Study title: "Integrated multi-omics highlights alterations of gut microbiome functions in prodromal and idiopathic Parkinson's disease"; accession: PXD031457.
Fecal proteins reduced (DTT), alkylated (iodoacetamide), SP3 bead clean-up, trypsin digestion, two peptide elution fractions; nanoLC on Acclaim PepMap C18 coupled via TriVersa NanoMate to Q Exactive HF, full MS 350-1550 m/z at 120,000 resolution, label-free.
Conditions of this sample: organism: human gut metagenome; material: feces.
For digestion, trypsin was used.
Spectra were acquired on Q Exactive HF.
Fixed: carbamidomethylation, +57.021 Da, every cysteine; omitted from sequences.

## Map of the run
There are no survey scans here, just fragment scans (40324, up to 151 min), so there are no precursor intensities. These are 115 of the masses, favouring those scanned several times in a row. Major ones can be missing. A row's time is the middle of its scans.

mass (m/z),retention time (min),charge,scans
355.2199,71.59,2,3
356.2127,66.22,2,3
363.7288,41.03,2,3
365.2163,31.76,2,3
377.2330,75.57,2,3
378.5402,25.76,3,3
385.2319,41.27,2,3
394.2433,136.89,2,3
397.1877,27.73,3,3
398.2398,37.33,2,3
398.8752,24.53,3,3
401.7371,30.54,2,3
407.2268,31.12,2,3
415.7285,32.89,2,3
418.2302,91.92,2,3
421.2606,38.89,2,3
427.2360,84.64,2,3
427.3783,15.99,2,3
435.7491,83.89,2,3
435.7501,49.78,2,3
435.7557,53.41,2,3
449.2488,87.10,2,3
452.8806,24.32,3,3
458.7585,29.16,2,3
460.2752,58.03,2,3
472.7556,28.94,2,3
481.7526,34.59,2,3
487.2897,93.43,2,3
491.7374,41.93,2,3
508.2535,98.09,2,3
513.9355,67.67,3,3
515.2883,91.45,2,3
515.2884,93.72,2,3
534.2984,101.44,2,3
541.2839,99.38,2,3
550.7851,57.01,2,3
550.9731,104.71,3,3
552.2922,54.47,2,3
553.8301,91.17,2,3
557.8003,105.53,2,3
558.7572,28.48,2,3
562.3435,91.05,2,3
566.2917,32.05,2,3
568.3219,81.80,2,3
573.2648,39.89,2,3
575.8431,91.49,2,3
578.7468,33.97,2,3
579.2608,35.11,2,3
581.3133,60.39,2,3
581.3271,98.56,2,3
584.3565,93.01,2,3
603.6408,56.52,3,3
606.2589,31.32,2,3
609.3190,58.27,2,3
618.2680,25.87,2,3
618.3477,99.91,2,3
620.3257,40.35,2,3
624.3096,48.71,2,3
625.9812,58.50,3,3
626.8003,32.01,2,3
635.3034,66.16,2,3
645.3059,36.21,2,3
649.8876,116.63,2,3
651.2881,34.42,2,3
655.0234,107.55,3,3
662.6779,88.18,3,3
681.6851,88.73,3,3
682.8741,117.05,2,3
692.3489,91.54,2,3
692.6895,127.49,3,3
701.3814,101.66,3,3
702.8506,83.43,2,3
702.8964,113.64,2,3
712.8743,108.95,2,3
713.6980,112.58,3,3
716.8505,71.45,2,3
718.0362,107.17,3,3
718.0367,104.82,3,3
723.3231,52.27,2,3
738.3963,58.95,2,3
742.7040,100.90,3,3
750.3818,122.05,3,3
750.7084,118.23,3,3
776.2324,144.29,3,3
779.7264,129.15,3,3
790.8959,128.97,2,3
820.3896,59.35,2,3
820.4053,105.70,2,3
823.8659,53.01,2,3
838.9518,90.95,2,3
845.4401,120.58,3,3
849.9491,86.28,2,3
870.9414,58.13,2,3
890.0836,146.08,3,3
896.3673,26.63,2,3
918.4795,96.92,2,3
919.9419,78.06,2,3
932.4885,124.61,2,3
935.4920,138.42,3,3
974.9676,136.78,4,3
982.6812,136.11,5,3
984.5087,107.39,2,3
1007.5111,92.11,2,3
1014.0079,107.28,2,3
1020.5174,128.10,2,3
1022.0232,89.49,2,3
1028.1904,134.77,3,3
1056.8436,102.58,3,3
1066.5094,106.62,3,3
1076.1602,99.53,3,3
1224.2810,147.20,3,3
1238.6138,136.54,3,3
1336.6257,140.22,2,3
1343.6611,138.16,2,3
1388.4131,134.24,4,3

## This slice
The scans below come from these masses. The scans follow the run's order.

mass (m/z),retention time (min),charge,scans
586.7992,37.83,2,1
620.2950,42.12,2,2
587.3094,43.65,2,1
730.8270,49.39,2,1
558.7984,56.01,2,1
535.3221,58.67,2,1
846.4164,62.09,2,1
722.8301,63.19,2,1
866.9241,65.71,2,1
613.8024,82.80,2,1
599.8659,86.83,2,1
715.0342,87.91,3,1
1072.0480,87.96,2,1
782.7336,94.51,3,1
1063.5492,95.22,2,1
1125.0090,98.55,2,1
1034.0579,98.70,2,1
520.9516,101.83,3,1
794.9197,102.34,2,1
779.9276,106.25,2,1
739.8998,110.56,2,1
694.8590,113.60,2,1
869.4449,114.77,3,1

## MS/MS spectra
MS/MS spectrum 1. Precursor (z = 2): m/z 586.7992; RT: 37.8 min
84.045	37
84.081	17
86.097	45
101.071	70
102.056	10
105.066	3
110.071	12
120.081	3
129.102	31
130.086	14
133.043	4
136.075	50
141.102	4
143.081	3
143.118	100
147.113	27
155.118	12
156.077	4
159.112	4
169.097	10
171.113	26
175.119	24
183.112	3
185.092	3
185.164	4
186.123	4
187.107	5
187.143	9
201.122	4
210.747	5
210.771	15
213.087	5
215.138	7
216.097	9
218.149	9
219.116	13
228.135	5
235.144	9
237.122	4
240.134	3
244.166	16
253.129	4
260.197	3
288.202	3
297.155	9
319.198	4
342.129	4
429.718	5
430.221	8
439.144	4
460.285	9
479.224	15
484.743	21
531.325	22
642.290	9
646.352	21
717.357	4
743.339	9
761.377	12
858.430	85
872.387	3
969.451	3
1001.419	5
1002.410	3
Annotated peaks:
- imm(Q-NH3), 84.045
- imm(L/I), 86.097
- imm(Q), 101.071
- a2, 159.112
- b2-H2O, 169.097
- y1, 175.119
- b2, 187.107
- y2, 288.202
- b3-H2O, 297.155
- y8(2+), 429.718
- y4, 460.285
- y9-H2O(2+), 484.743
- y5, 531.325
- y6, 646.352
- y7, 761.377
- y8, 858.430
- y9-NH3, 969.451
Peptide candidates:
- VSQPDDAATLR (0.99)

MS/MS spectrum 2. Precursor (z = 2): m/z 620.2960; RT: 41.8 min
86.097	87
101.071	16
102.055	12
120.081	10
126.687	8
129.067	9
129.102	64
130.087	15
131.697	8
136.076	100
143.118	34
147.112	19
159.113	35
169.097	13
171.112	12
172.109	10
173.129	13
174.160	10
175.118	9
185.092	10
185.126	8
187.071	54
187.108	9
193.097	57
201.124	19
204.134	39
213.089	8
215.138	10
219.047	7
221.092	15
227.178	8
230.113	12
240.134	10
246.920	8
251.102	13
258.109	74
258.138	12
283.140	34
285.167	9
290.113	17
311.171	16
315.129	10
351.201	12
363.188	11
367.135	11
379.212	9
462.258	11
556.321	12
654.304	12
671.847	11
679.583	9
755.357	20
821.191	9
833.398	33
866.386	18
Annotated peaks:
- imm(Q), 101.071
- imm(F), 120.081
- y1-H2O, 129.102
- y1-NH3, 130.087
- y1, 147.112
- b2, 187.071
- y2-NH3, 187.108
- y2, 204.134
- a3, 230.113
- b3, 258.109
- y3, 351.201
- y6, 654.304
- y7, 755.357
- y8-NH3, 866.386
Peptide candidates:
- ADAVQTSTDFGK (0.95)

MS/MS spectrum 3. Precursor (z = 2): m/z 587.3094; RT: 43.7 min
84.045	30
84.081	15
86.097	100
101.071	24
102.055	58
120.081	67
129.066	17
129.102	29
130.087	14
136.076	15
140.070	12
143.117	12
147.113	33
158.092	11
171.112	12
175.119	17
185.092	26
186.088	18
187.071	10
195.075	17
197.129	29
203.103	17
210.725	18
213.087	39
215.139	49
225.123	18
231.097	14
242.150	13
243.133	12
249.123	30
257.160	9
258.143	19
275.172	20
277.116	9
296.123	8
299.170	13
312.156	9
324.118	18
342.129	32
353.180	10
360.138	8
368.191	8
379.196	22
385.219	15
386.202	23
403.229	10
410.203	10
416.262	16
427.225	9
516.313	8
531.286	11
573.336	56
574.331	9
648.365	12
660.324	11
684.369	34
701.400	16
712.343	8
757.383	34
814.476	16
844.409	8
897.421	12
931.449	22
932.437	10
Annotated peaks:
- imm(E-H2O), 84.045
- imm(K-NH3), 84.081
- imm(L/I), 86.097
- imm(Q), 101.071
- a1, 102.055
- y1-H2O, 129.102
- y1-NH3, 130.087
- y1, 147.113
- a2, 203.103
- b2-H2O, 213.087
- b2, 231.097
- y2-H2O, 257.160
- y2-NH3, 258.143
- y2, 275.172
- int(LQG), 299.170
- b3-H2O, 342.129
- b3, 360.138
- y3-H2O, 385.219
- y3-NH3, 386.202
- y3, 403.229
- int(QGLQ), 427.225
- y4, 516.313
- y5, 573.336
- y5 M+1, 574.331
- y6-NH3, 684.369
- y6, 701.400
- y7, 814.476
Peptide candidates:
- ETELQGLQQK (0.99)

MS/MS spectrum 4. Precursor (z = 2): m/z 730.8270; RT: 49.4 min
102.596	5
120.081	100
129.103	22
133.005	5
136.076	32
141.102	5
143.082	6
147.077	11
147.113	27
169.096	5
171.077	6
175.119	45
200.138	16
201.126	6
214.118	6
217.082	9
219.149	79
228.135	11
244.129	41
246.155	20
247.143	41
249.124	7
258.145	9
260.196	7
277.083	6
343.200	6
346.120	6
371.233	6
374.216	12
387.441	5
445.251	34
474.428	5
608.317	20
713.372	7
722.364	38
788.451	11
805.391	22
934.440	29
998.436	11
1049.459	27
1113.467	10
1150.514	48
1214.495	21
Annotated peaks:
- imm(F), 120.081
- imm(Y), 136.076
- y1, 175.119
- int(TD), 217.082
- a2, 219.149
- y2, 246.155
- b2, 247.143
- int(FT), 249.124
- int(EM(ox)), 277.083
- int(TDE), 346.120
- y3, 374.216
- y4, 445.251
- y5, 608.317
- y6, 722.364
- y7-CH4SO, 805.391
- y8-CH4SO, 934.440
- y8, 998.436
- y9-CH4SO, 1049.459
- y9, 1113.467
- y10-CH4SO, 1150.514
- y10, 1214.495
Peptide candidates:
- VFTDEM(ox)NYAQAR (0.99)

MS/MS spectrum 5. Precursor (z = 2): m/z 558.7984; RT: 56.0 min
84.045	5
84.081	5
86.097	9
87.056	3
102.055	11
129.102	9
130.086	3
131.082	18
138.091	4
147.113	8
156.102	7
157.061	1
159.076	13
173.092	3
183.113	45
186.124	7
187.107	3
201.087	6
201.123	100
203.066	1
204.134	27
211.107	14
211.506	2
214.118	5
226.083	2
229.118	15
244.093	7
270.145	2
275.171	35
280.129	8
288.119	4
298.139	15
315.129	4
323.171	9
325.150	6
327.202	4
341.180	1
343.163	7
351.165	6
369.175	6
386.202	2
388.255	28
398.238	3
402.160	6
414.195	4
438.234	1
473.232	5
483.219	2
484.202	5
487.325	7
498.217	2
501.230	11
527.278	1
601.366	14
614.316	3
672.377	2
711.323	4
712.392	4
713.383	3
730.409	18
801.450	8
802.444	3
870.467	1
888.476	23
Annotated peaks:
- imm(E-H2O), 84.045
- imm(K-NH3), 84.081
- imm(L/I), 86.097
- imm(N), 87.056
- a1, 102.055
- y1-H2O, 129.102
- y1-NH3, 130.086
- int(SA-CO), 131.082
- y1, 147.113
- int(SA), 159.076
- int(AE-CO), 173.092
- y2-H2O, 186.124
- y2-NH3, 187.107
- int(AE), 201.087
- a2, 201.123
- y2, 204.134
- b2-H2O, 211.107
- int(NV), 214.118
- int(EN-H2O), 226.083
- b2, 229.118
- int(EN), 244.093
- y3, 275.171
- int(SAE), 288.119
- b3-H2O, 298.139
- int(AEN), 315.129
- int(ENV-H2O), 325.150
- int(NVL), 327.202
- int(ENV), 343.163
- b4-H2O, 369.175
- y4, 388.255
- int(NVLA), 398.238
- int(SAEN), 402.160
- int(AENV), 414.195
- y5, 487.325
- b5-H2O, 498.217
- y6, 601.366
- y7-H2O, 712.392
- y7-NH3, 713.383
- y7, 730.409
- y8, 801.450
- y8 M+1, 802.444
- y9-H2O, 870.467
- y9, 888.476
Peptide candidates:
- EVSAENVLAGK (0.99)

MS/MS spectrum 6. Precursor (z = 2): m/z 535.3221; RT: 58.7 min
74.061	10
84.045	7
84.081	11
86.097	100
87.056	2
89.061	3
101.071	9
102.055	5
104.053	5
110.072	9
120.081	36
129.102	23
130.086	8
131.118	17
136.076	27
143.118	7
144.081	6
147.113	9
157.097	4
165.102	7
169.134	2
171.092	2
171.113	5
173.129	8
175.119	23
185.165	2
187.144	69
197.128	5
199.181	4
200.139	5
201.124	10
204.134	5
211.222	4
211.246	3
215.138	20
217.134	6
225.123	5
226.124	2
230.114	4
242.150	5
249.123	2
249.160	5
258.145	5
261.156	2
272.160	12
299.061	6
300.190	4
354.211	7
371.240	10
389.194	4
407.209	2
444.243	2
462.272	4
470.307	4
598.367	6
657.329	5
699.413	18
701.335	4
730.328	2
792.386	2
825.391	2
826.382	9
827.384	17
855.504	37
Annotated peaks:
- a1, 74.061
- imm(Q-NH3), 84.045
- imm(L/I), 86.097
- imm(Q), 101.071
- int(GV-CO), 129.102
- int(LG-CO), 143.118
- int(GV), 157.097
- int(LG), 171.113
- int(VT-CO), 173.129
- y1, 175.119
- a2, 187.144
- b2-H2O, 197.128
- int(VT), 201.124
- b2, 215.138
- int(TQ), 230.114
- int(GVT), 258.145
- b3, 272.160
- y3-NH3, 354.211
- y4, 470.307
- y5, 598.367
- y8, 855.504
Peptide candidates:
- TLGVTQVPVR (0.99)

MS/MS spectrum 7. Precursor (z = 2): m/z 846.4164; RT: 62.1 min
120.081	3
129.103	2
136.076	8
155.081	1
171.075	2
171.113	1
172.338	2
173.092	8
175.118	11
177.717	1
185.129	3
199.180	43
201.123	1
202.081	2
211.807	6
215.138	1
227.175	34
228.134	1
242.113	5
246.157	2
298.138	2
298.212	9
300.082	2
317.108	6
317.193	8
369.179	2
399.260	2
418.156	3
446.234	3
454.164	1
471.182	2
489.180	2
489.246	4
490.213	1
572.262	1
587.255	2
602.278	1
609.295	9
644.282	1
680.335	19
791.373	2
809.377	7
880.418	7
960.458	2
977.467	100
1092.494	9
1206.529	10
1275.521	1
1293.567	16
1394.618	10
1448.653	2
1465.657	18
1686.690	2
Annotated peaks:
- imm(Y), 136.076
- int(AT-H2O), 155.081
- int(AT), 173.092
- y1, 175.118
- int(IA), 185.129
- a2, 199.180
- int(SN), 202.081
- b2, 227.175
- y2, 246.157
- int(PAE), 298.138
- b3, 298.212
- int(SND), 317.108
- y3, 317.193
- int(PAEA), 369.179
- b4, 399.260
- int(TSND), 418.156
- y4, 446.234
- y5, 609.295
- y6, 680.335
- y7-H2O, 791.373
- y7, 809.377
- y8, 880.418
- y9, 977.467
- y10, 1092.494
- y11, 1206.529
- y12, 1293.567
- y13, 1394.618
- y14, 1465.657
Peptide candidates:
- IIATSNDPAEAYEAAR (0.99)

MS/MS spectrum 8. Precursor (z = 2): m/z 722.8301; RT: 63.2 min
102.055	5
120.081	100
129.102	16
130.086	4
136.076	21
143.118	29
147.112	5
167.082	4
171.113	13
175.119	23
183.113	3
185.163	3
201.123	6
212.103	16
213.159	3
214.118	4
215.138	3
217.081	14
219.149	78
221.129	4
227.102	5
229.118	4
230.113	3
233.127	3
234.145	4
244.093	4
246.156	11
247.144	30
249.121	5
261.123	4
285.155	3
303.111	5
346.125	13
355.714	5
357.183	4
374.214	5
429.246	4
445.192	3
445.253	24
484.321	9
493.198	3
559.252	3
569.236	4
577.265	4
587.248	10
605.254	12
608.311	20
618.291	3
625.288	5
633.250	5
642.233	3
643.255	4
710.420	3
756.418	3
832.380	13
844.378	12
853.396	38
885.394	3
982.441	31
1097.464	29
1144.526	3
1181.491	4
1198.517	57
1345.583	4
Against scan 4, this peptide measures about 15.99 Da lighter. Recurring here: that scan's b2, y1, y2, y3, y4 and y5. Shifted by that mass: that scan's y8 to 982.441, y9 to 1097.464, y10 to 1198.517.
Annotated peaks:
- imm(E), 102.055
- imm(F), 120.081
- imm(Y), 136.076
- y1, 175.119
- int(TD), 217.081
- a2, 219.149
- int(FT-CO), 221.129
- y2, 246.156
- b2, 247.144
- int(FT), 249.121
- int(TDE), 346.125
- y3, 374.214
- y4, 445.253
- int(FTDE), 493.198
- y5, 608.311
- y7, 853.396
- y8, 982.441
- y9, 1097.464
- b10-H2O, 1181.491
- y10, 1198.517
- y11, 1345.583
Peptide candidates:
- VFTDEMNYAQAR (0.99)

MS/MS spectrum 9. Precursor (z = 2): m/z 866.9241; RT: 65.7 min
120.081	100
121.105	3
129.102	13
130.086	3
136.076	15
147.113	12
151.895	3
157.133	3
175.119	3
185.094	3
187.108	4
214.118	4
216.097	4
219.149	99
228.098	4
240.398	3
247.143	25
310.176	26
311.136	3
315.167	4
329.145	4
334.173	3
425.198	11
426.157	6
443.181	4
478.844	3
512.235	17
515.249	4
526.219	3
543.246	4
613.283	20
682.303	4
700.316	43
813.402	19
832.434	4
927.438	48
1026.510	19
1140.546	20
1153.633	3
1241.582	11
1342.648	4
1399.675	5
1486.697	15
Annotated peaks:
- imm(F), 120.081
- y1-H2O, 129.102
- y1-NH3, 130.086
- imm(Y), 136.076
- y1, 147.113
- int(VS), 187.108
- int(NV), 214.118
- int(TN), 216.097
- a2, 219.149
- b2, 247.143
- y2, 310.176
- int(TNV), 315.167
- b3, 334.173
- y3, 425.198
- y4, 512.235
- y5, 613.283
- y6-H2O, 682.303
- y6, 700.316
- y7, 813.402
- y8, 927.438
- y9, 1026.510
- y10, 1140.546
- y11, 1241.582
- y12, 1342.648
- y13, 1399.675
- y14, 1486.697
Peptide candidates:
- FVSGTTNVNLSTSDYK (0.99)

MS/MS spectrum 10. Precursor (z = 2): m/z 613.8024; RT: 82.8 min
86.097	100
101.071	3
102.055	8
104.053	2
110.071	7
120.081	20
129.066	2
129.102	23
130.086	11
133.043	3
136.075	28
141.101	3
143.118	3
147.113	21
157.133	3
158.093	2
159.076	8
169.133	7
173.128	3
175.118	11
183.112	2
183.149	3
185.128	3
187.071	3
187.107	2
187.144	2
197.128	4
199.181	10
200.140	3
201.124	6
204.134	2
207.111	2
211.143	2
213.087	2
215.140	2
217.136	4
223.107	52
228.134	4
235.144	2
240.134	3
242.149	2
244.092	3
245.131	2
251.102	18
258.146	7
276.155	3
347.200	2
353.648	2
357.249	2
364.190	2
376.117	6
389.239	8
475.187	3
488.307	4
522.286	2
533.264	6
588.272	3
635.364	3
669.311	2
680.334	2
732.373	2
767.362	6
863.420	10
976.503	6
Annotated peaks:
- imm(L/I), 86.097
- imm(E), 102.055
- imm(M), 104.053
- y1-H2O, 129.102
- y1-NH3, 130.086
- imm(Y), 136.075
- y1, 147.113
- int(IM-CO), 217.136
- a2, 223.107
- int(IM), 245.131
- b2, 251.102
- y2-H2O, 258.146
- y2, 276.155
- b3, 364.190
- int(MED), 376.117
- y3, 389.239
- int(MEDV), 475.187
- y4, 488.307
- y6, 732.373
- y7, 863.420
- y8, 976.503
Peptide candidates:
- SYIMEDVLEK (0.99)

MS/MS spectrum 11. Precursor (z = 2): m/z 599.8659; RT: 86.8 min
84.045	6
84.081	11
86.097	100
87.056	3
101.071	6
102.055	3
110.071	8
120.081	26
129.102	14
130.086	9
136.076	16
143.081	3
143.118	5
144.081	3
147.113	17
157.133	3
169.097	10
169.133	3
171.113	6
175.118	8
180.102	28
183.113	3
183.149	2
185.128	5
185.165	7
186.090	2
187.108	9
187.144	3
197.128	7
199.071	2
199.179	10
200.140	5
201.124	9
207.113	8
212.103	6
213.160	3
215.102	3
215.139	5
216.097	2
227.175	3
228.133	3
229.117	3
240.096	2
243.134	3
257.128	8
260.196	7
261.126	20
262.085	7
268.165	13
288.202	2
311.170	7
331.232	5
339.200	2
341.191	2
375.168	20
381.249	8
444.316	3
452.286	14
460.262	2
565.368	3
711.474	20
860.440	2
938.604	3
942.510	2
Annotated peaks:
- imm(K-NH3), 84.081
- imm(L/I), 86.097
- imm(N), 87.056
- y1-H2O, 129.102
- y1-NH3, 130.086
- y1, 147.113
- b2-CH4SO, 197.128
- y2, 260.196
- b2, 261.126
- int(PAV), 268.165
- b3-CH4SO, 311.170
- y3, 331.232
- b3, 375.168
- int(IPAV), 381.249
- y4, 444.316
- int(PAVIA), 452.286
- int(PAVIAI), 565.368
- y7, 711.474
- y9, 938.604
Peptide candidates:
- IM(ox)NIPAVIAIK (0.99)

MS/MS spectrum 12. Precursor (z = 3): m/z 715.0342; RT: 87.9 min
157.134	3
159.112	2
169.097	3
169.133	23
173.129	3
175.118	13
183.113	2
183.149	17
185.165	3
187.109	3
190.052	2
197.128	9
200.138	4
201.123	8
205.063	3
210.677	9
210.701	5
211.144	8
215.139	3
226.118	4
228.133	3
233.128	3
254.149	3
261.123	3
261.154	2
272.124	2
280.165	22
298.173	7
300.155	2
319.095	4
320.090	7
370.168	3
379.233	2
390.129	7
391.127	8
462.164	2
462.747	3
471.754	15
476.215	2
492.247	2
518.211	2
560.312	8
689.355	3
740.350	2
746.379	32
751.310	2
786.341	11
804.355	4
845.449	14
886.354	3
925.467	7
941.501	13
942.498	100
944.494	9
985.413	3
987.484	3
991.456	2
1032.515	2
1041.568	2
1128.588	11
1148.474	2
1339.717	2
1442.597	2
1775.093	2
Annotated peaks:
- int(SV-CO), 159.112
- int(AP), 169.097
- int(VP-CO), 169.133
- int(IS-CO), 173.129
- y1, 175.118
- int(IS-H2O), 183.113
- int(PI-CO), 183.149
- int(SV), 187.109
- int(VP), 197.128
- int(IS), 201.123
- b2, 205.063
- int(PI), 211.144
- int(TL), 215.139
- int(GAP), 226.118
- int(PVG), 254.149
- int(PIS-H2O), 280.165
- int(PIS), 298.173
- int(DAI), 300.155
- b3, 320.090
- b4, 391.127
- y9-H2O(2+), 462.747
- y9(2+), 471.754
- y5, 560.312
- y6, 689.355
- b9-CH4SO, 740.350
- y7, 746.379
- b9-H2O, 786.341
- b9, 804.355
- y8, 845.449
- y9-NH3, 925.467
- y9, 942.498
- y10, 1041.568
- y11, 1128.588
Peptide candidates:
- GM(ox)DAIATGAPISVPVGENTLGR with an M+1 precursor (0.99)

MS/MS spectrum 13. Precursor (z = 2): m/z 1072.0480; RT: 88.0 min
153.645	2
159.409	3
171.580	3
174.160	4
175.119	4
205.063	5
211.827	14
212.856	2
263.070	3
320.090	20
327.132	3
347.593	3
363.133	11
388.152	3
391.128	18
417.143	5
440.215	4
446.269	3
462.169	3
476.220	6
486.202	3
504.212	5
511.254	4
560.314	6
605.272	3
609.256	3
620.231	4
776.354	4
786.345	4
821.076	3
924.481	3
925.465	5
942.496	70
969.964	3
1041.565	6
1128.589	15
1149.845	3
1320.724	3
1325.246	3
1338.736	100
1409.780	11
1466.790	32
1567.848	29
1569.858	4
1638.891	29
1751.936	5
Annotated peaks:
- y1, 175.119
- b2, 205.063
- int(M(ox)D), 263.070
- b3, 320.090
- b4-CH4SO, 327.132
- a4, 363.133
- b4, 391.128
- b5-CH4SO, 440.215
- y4, 446.269
- a5, 476.220
- b5-H2O, 486.202
- b5, 504.212
- b6-CH4SO, 511.254
- y5, 560.314
- b9-H2O, 786.345
- y9-H2O, 924.481
- y9-NH3, 925.465
- y9, 942.496
- y10, 1041.565
- y11, 1128.589
- y13-H2O, 1320.724
- y13, 1338.736
- y14, 1409.780
- y15, 1466.790
- y16, 1567.848
- y17, 1638.891
Peptide candidates:
- GM(ox)DAIATGAPISVPVGENTLGR with an M+1 precursor (0.99)

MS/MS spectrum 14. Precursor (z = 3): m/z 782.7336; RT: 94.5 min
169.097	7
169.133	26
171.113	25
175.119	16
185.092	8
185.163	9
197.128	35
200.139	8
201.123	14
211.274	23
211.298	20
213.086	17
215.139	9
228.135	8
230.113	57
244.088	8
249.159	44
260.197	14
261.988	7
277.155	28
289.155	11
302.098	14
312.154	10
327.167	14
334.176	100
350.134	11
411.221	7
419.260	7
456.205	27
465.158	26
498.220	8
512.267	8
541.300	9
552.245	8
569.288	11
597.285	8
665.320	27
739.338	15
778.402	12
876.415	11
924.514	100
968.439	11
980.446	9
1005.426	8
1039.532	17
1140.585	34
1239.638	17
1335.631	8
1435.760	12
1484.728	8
Annotated peaks:
- b2, 171.113
- y2, 260.197
- int(GED), 302.098
- int(DPV), 312.154
- b3, 334.176
- int(YGE), 350.134
- int(DPVV), 411.221
- int(YGED), 465.158
- int(PVVTD), 512.267
- int(PDTTH), 552.245
- int(PDTTHI), 665.320
- y8, 924.514
- y9, 1039.532
- y10, 1140.585
- y11, 1239.638
- y13, 1435.760
Peptide candidates:
- GLYIYGEDPVVTDPDTTHIIK (0.90)

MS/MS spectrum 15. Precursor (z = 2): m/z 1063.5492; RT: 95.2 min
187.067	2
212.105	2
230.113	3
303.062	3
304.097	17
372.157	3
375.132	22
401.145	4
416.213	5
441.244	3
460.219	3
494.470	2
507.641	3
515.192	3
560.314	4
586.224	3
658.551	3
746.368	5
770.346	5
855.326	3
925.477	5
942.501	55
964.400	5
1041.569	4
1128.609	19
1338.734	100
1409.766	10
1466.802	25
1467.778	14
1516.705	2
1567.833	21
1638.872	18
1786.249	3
Annotated peaks:
- int(DA), 187.067
- int(ATG-H2O), 212.105
- int(ATG), 230.113
- b3, 304.097
- b4, 375.132
- y5, 560.314
- y7, 746.368
- b9-H2O, 770.346
- y9-NH3, 925.477
- y9, 942.501
- y10, 1041.569
- y11, 1128.609
- y13, 1338.734
- y14, 1409.766
- y15, 1466.802
- y16, 1567.833
- y17, 1638.872
Peptide candidates:
- GMDAIATGAPISVPVGENTLGR (0.99)

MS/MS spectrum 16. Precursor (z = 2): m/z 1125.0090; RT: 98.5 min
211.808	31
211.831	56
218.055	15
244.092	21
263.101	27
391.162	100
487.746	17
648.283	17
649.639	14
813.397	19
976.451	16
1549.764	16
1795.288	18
Annotated peaks:
- int(DQ), 244.092
- b2, 263.101
- b3, 391.162
- y7, 813.397
- y8, 976.451
Peptide candidates:
- FDQITQDFYNYSYVDTTK with an M+1 precursor (0.60)

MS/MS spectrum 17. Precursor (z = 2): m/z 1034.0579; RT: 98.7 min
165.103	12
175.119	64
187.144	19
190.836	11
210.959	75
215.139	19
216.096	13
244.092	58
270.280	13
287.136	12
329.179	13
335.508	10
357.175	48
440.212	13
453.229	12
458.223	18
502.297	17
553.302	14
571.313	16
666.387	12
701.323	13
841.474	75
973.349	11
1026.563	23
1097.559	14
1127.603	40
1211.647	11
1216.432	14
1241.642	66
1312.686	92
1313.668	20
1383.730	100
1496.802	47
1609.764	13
Annotated peaks:
- y1, 175.119
- a2, 187.144
- b2, 215.139
- int(NT), 216.096
- int(NE), 244.092
- y2-NH3, 287.136
- b3, 329.179
- int(LNE), 357.175
- b4-H2O, 440.212
- b4, 458.223
- y4, 502.297
- b5-H2O, 553.302
- b5, 571.313
- b6-H2O, 666.387
- y7, 841.474
- y9, 1026.563
- y10, 1127.603
- y11, 1241.642
- y12, 1312.686
- y12 M+1, 1313.668
- y13, 1383.730
- y14, 1496.802
Peptide candidates:
- TLNELLAANTGQPIEVVER (0.99)

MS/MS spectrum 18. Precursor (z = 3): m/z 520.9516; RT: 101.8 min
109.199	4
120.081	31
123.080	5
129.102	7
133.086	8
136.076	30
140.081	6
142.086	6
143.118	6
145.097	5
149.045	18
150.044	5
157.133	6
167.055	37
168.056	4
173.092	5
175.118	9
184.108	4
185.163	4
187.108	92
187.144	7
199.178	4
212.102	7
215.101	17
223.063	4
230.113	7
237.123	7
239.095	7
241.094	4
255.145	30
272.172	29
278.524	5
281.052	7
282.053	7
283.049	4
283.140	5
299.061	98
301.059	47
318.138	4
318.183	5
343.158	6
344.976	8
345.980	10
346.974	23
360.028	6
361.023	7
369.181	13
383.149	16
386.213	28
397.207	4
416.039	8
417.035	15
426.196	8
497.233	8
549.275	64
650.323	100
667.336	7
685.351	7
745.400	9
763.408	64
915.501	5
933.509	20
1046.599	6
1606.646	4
Annotated peaks:
- imm(Y), 136.076
- int(TA-CO), 145.097
- int(TA), 173.092
- y1, 175.118
- int(NP-CO), 184.108
- a2, 187.108
- int(NP), 212.102
- b2, 215.101
- int(QT), 230.113
- y2-NH3, 255.145
- y2, 272.172
- b3, 343.158
- y3-NH3, 369.181
- y3, 386.213
- b4-H2O, 426.196
- b5-H2O, 497.233
- y4, 549.275
- y5, 650.323
- b7-H2O, 667.336
- b7, 685.351
- y6-H2O, 745.400
- y6, 763.408
- y8-H2O, 915.501
- y8, 933.509
- y9, 1046.599
Peptide candidates:
- DVQTALGILTYNPR (0.99)

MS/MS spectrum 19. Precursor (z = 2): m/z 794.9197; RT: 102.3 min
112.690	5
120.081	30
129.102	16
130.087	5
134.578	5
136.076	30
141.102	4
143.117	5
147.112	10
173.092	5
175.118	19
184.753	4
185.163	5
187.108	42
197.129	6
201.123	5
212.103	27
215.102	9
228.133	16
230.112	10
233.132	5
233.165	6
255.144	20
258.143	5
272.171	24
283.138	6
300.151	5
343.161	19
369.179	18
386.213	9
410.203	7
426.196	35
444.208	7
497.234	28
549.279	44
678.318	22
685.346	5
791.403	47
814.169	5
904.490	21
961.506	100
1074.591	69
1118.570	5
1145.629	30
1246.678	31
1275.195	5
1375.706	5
Compared with scan 18, the neutral mass is about 27.99 Da heavier. Recurring here: that scan's b2, b3, b7, y1, y2, y3 and y4. Shifted by that mass: scan 18's y5 to 678.318, y6 to 791.403, y8 to 961.506, y9 to 1074.591.
Annotated peaks:
- imm(Y), 136.076
- int(TA), 173.092
- y1, 175.118
- a2, 187.108
- int(NP), 212.103
- b2, 215.102
- int(VQ), 228.133
- int(QT), 230.112
- y2-NH3, 255.144
- y2, 272.171
- b3, 343.161
- y3, 386.213
- b4-H2O, 426.196
- b4, 444.208
- b5-H2O, 497.234
- y4, 549.279
- y5, 678.318
- b7, 685.346
- y6, 791.403
- y7, 904.490
- y8, 961.506
- y9, 1074.591
- y10, 1145.629
- y11, 1246.678
Peptide candidates:
- DVQTALGILT(fo)YNPR (0.90)

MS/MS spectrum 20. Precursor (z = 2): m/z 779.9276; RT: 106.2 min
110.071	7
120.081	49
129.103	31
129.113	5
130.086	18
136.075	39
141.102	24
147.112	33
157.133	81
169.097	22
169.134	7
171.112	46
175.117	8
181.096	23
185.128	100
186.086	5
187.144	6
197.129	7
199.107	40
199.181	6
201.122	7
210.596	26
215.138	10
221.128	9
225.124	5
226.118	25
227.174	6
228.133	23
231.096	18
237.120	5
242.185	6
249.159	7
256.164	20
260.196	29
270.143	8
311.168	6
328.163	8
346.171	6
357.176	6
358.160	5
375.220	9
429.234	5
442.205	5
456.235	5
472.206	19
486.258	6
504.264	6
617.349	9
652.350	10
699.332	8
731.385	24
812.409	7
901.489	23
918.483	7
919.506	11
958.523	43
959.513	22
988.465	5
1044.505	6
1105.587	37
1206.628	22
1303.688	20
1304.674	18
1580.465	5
Annotated peaks:
- imm(F), 120.081
- y1-H2O, 129.103
- y1-NH3, 130.086
- int(AP-CO), 141.102
- y1, 147.112
- a2, 157.133
- int(AP), 169.097
- int(GI), 171.112
- int(PT-H2O), 181.096
- b2, 185.128
- int(PT), 199.107
- int(IN), 228.133
- y2-H2O, 242.185
- b3, 256.164
- y2, 260.196
- int(APT), 270.143
- int(PTF-H2O), 328.163
- int(PTF), 346.171
- int(NLE), 357.176
- int(LED), 358.160
- y3, 375.220
- int(NLED), 472.206
- y4-H2O, 486.258
- y4, 504.264
- y5, 617.349
- y12(2+), 652.350
- y6, 731.385
- y8, 901.489
- y9, 958.523
- y9 M+1, 959.513
- y10, 1105.587
- y11, 1206.628
- y12, 1303.688
- y12 M+1, 1304.674
Peptide candidates:
- AIAPTFGGINLEDIK (0.99)

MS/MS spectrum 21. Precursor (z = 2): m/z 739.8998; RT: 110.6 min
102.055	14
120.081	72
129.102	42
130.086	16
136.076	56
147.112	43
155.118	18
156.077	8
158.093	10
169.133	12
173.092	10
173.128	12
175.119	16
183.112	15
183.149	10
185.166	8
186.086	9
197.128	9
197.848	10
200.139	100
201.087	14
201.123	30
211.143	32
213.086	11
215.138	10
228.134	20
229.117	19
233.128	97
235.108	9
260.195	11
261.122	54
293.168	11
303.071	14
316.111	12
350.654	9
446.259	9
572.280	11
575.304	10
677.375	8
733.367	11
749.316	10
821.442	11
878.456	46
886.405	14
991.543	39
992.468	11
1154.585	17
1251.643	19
Annotated peaks:
- imm(E), 102.055
- imm(F), 120.081
- y1-H2O, 129.102
- y1-NH3, 130.086
- imm(Y), 136.076
- y1, 147.112
- int(LP-CO), 183.149
- a2, 200.139
- int(VE-CO), 201.123
- int(LP), 211.143
- b2, 228.134
- int(VE), 229.117
- int(PY-CO), 233.128
- y2, 260.195
- int(PY), 261.122
- int(EGE), 316.111
- y4, 446.259
- y5, 575.304
- y7, 821.442
- y8, 878.456
- y9, 991.543
- y10, 1154.585
- y11, 1251.643
Peptide candidates:
- NLPYIGFVEGEIK (0.99)

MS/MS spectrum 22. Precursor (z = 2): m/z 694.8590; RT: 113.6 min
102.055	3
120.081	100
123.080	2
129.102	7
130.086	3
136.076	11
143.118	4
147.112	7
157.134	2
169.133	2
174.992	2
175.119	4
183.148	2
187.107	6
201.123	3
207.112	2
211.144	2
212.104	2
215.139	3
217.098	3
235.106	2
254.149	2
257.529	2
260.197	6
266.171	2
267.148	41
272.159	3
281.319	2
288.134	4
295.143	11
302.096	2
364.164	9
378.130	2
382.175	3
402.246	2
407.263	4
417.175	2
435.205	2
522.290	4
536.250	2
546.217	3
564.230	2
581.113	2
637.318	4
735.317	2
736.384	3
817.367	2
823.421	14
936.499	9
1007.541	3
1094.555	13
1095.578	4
Annotated peaks:
- imm(F), 120.081
- y1-H2O, 129.102
- y1-NH3, 130.086
- y1, 147.112
- int(SV), 187.107
- int(LS), 201.123
- int(FS-CO), 207.112
- int(FS-H2O), 217.098
- int(FS), 235.106
- int(SAL-H2O), 254.149
- y2, 260.197
- a2, 267.148
- int(SAL), 272.159
- b2, 295.143
- b3-H2O, 364.164
- int(DDF), 378.130
- b3, 382.175
- y3, 407.263
- b4-H2O, 435.205
- y4, 522.290
- y5, 637.318
- y6, 736.384
- y7, 823.421
- y8, 936.499
- y9, 1007.541
Peptide candidates:
- FFSALSVDDFIK (0.99)

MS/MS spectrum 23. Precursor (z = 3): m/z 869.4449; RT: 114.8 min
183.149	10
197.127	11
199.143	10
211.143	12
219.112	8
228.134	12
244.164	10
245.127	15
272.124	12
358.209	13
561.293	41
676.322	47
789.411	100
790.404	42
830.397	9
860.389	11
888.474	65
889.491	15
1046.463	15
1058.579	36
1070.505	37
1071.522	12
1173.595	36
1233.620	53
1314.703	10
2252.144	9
Annotated peaks:
- int(PL-CO), 183.149
- int(VV), 199.143
- int(PL), 211.143
- int(VDG), 272.124
- y5, 561.293
- y6, 676.322
- y7, 789.411
- y7 M+1, 790.404
- b10, 860.389
- y8, 888.474
- y8 M+1, 889.491
- y10, 1058.579
- b12, 1070.505
- b12 M+1, 1071.522
- y11, 1173.595
Peptide candidates:
- GGASLSASNDPLYVVDGLVIDNQTAK with an M+2 precursor (0.90)

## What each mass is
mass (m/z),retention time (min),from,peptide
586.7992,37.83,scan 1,VSQPDDAATLR
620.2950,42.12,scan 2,ADAVQTSTDFGK
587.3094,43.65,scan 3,ETELQGLQQK
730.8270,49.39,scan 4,VFTDEM(ox)NYAQAR
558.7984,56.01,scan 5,EVSAENVLAGK
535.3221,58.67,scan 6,TLGVTQVPVR
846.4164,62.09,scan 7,IIATSNDPAEAYEAAR
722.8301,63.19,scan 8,VFTDEMNYAQAR
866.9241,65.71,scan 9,FVSGTTNVNLSTSDYK
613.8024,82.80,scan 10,SYIMEDVLEK
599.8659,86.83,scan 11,IM(ox)NIPAVIAIK
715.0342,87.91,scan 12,GM(ox)DAIATGAPISVPVGENTLGR with an M+1 precursor
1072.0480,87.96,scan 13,GM(ox)DAIATGAPISVPVGENTLGR with an M+1 precursor
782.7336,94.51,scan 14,GLYIYGEDPVVTDPDTTHIIK
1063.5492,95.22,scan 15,GMDAIATGAPISVPVGENTLGR
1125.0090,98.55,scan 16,FDQITQDFYNYSYVDTTK with an M+1 precursor (uncertain)
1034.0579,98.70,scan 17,TLNELLAANTGQPIEVVER
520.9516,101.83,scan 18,DVQTALGILTYNPR
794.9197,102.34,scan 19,DVQTALGILT(fo)YNPR
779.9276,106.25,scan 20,AIAPTFGGINLEDIK
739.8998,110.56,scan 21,NLPYIGFVEGEIK
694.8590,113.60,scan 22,FFSALSVDDFIK
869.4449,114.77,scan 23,GGASLSASNDPLYVVDGLVIDNQTAK with an M+2 precursor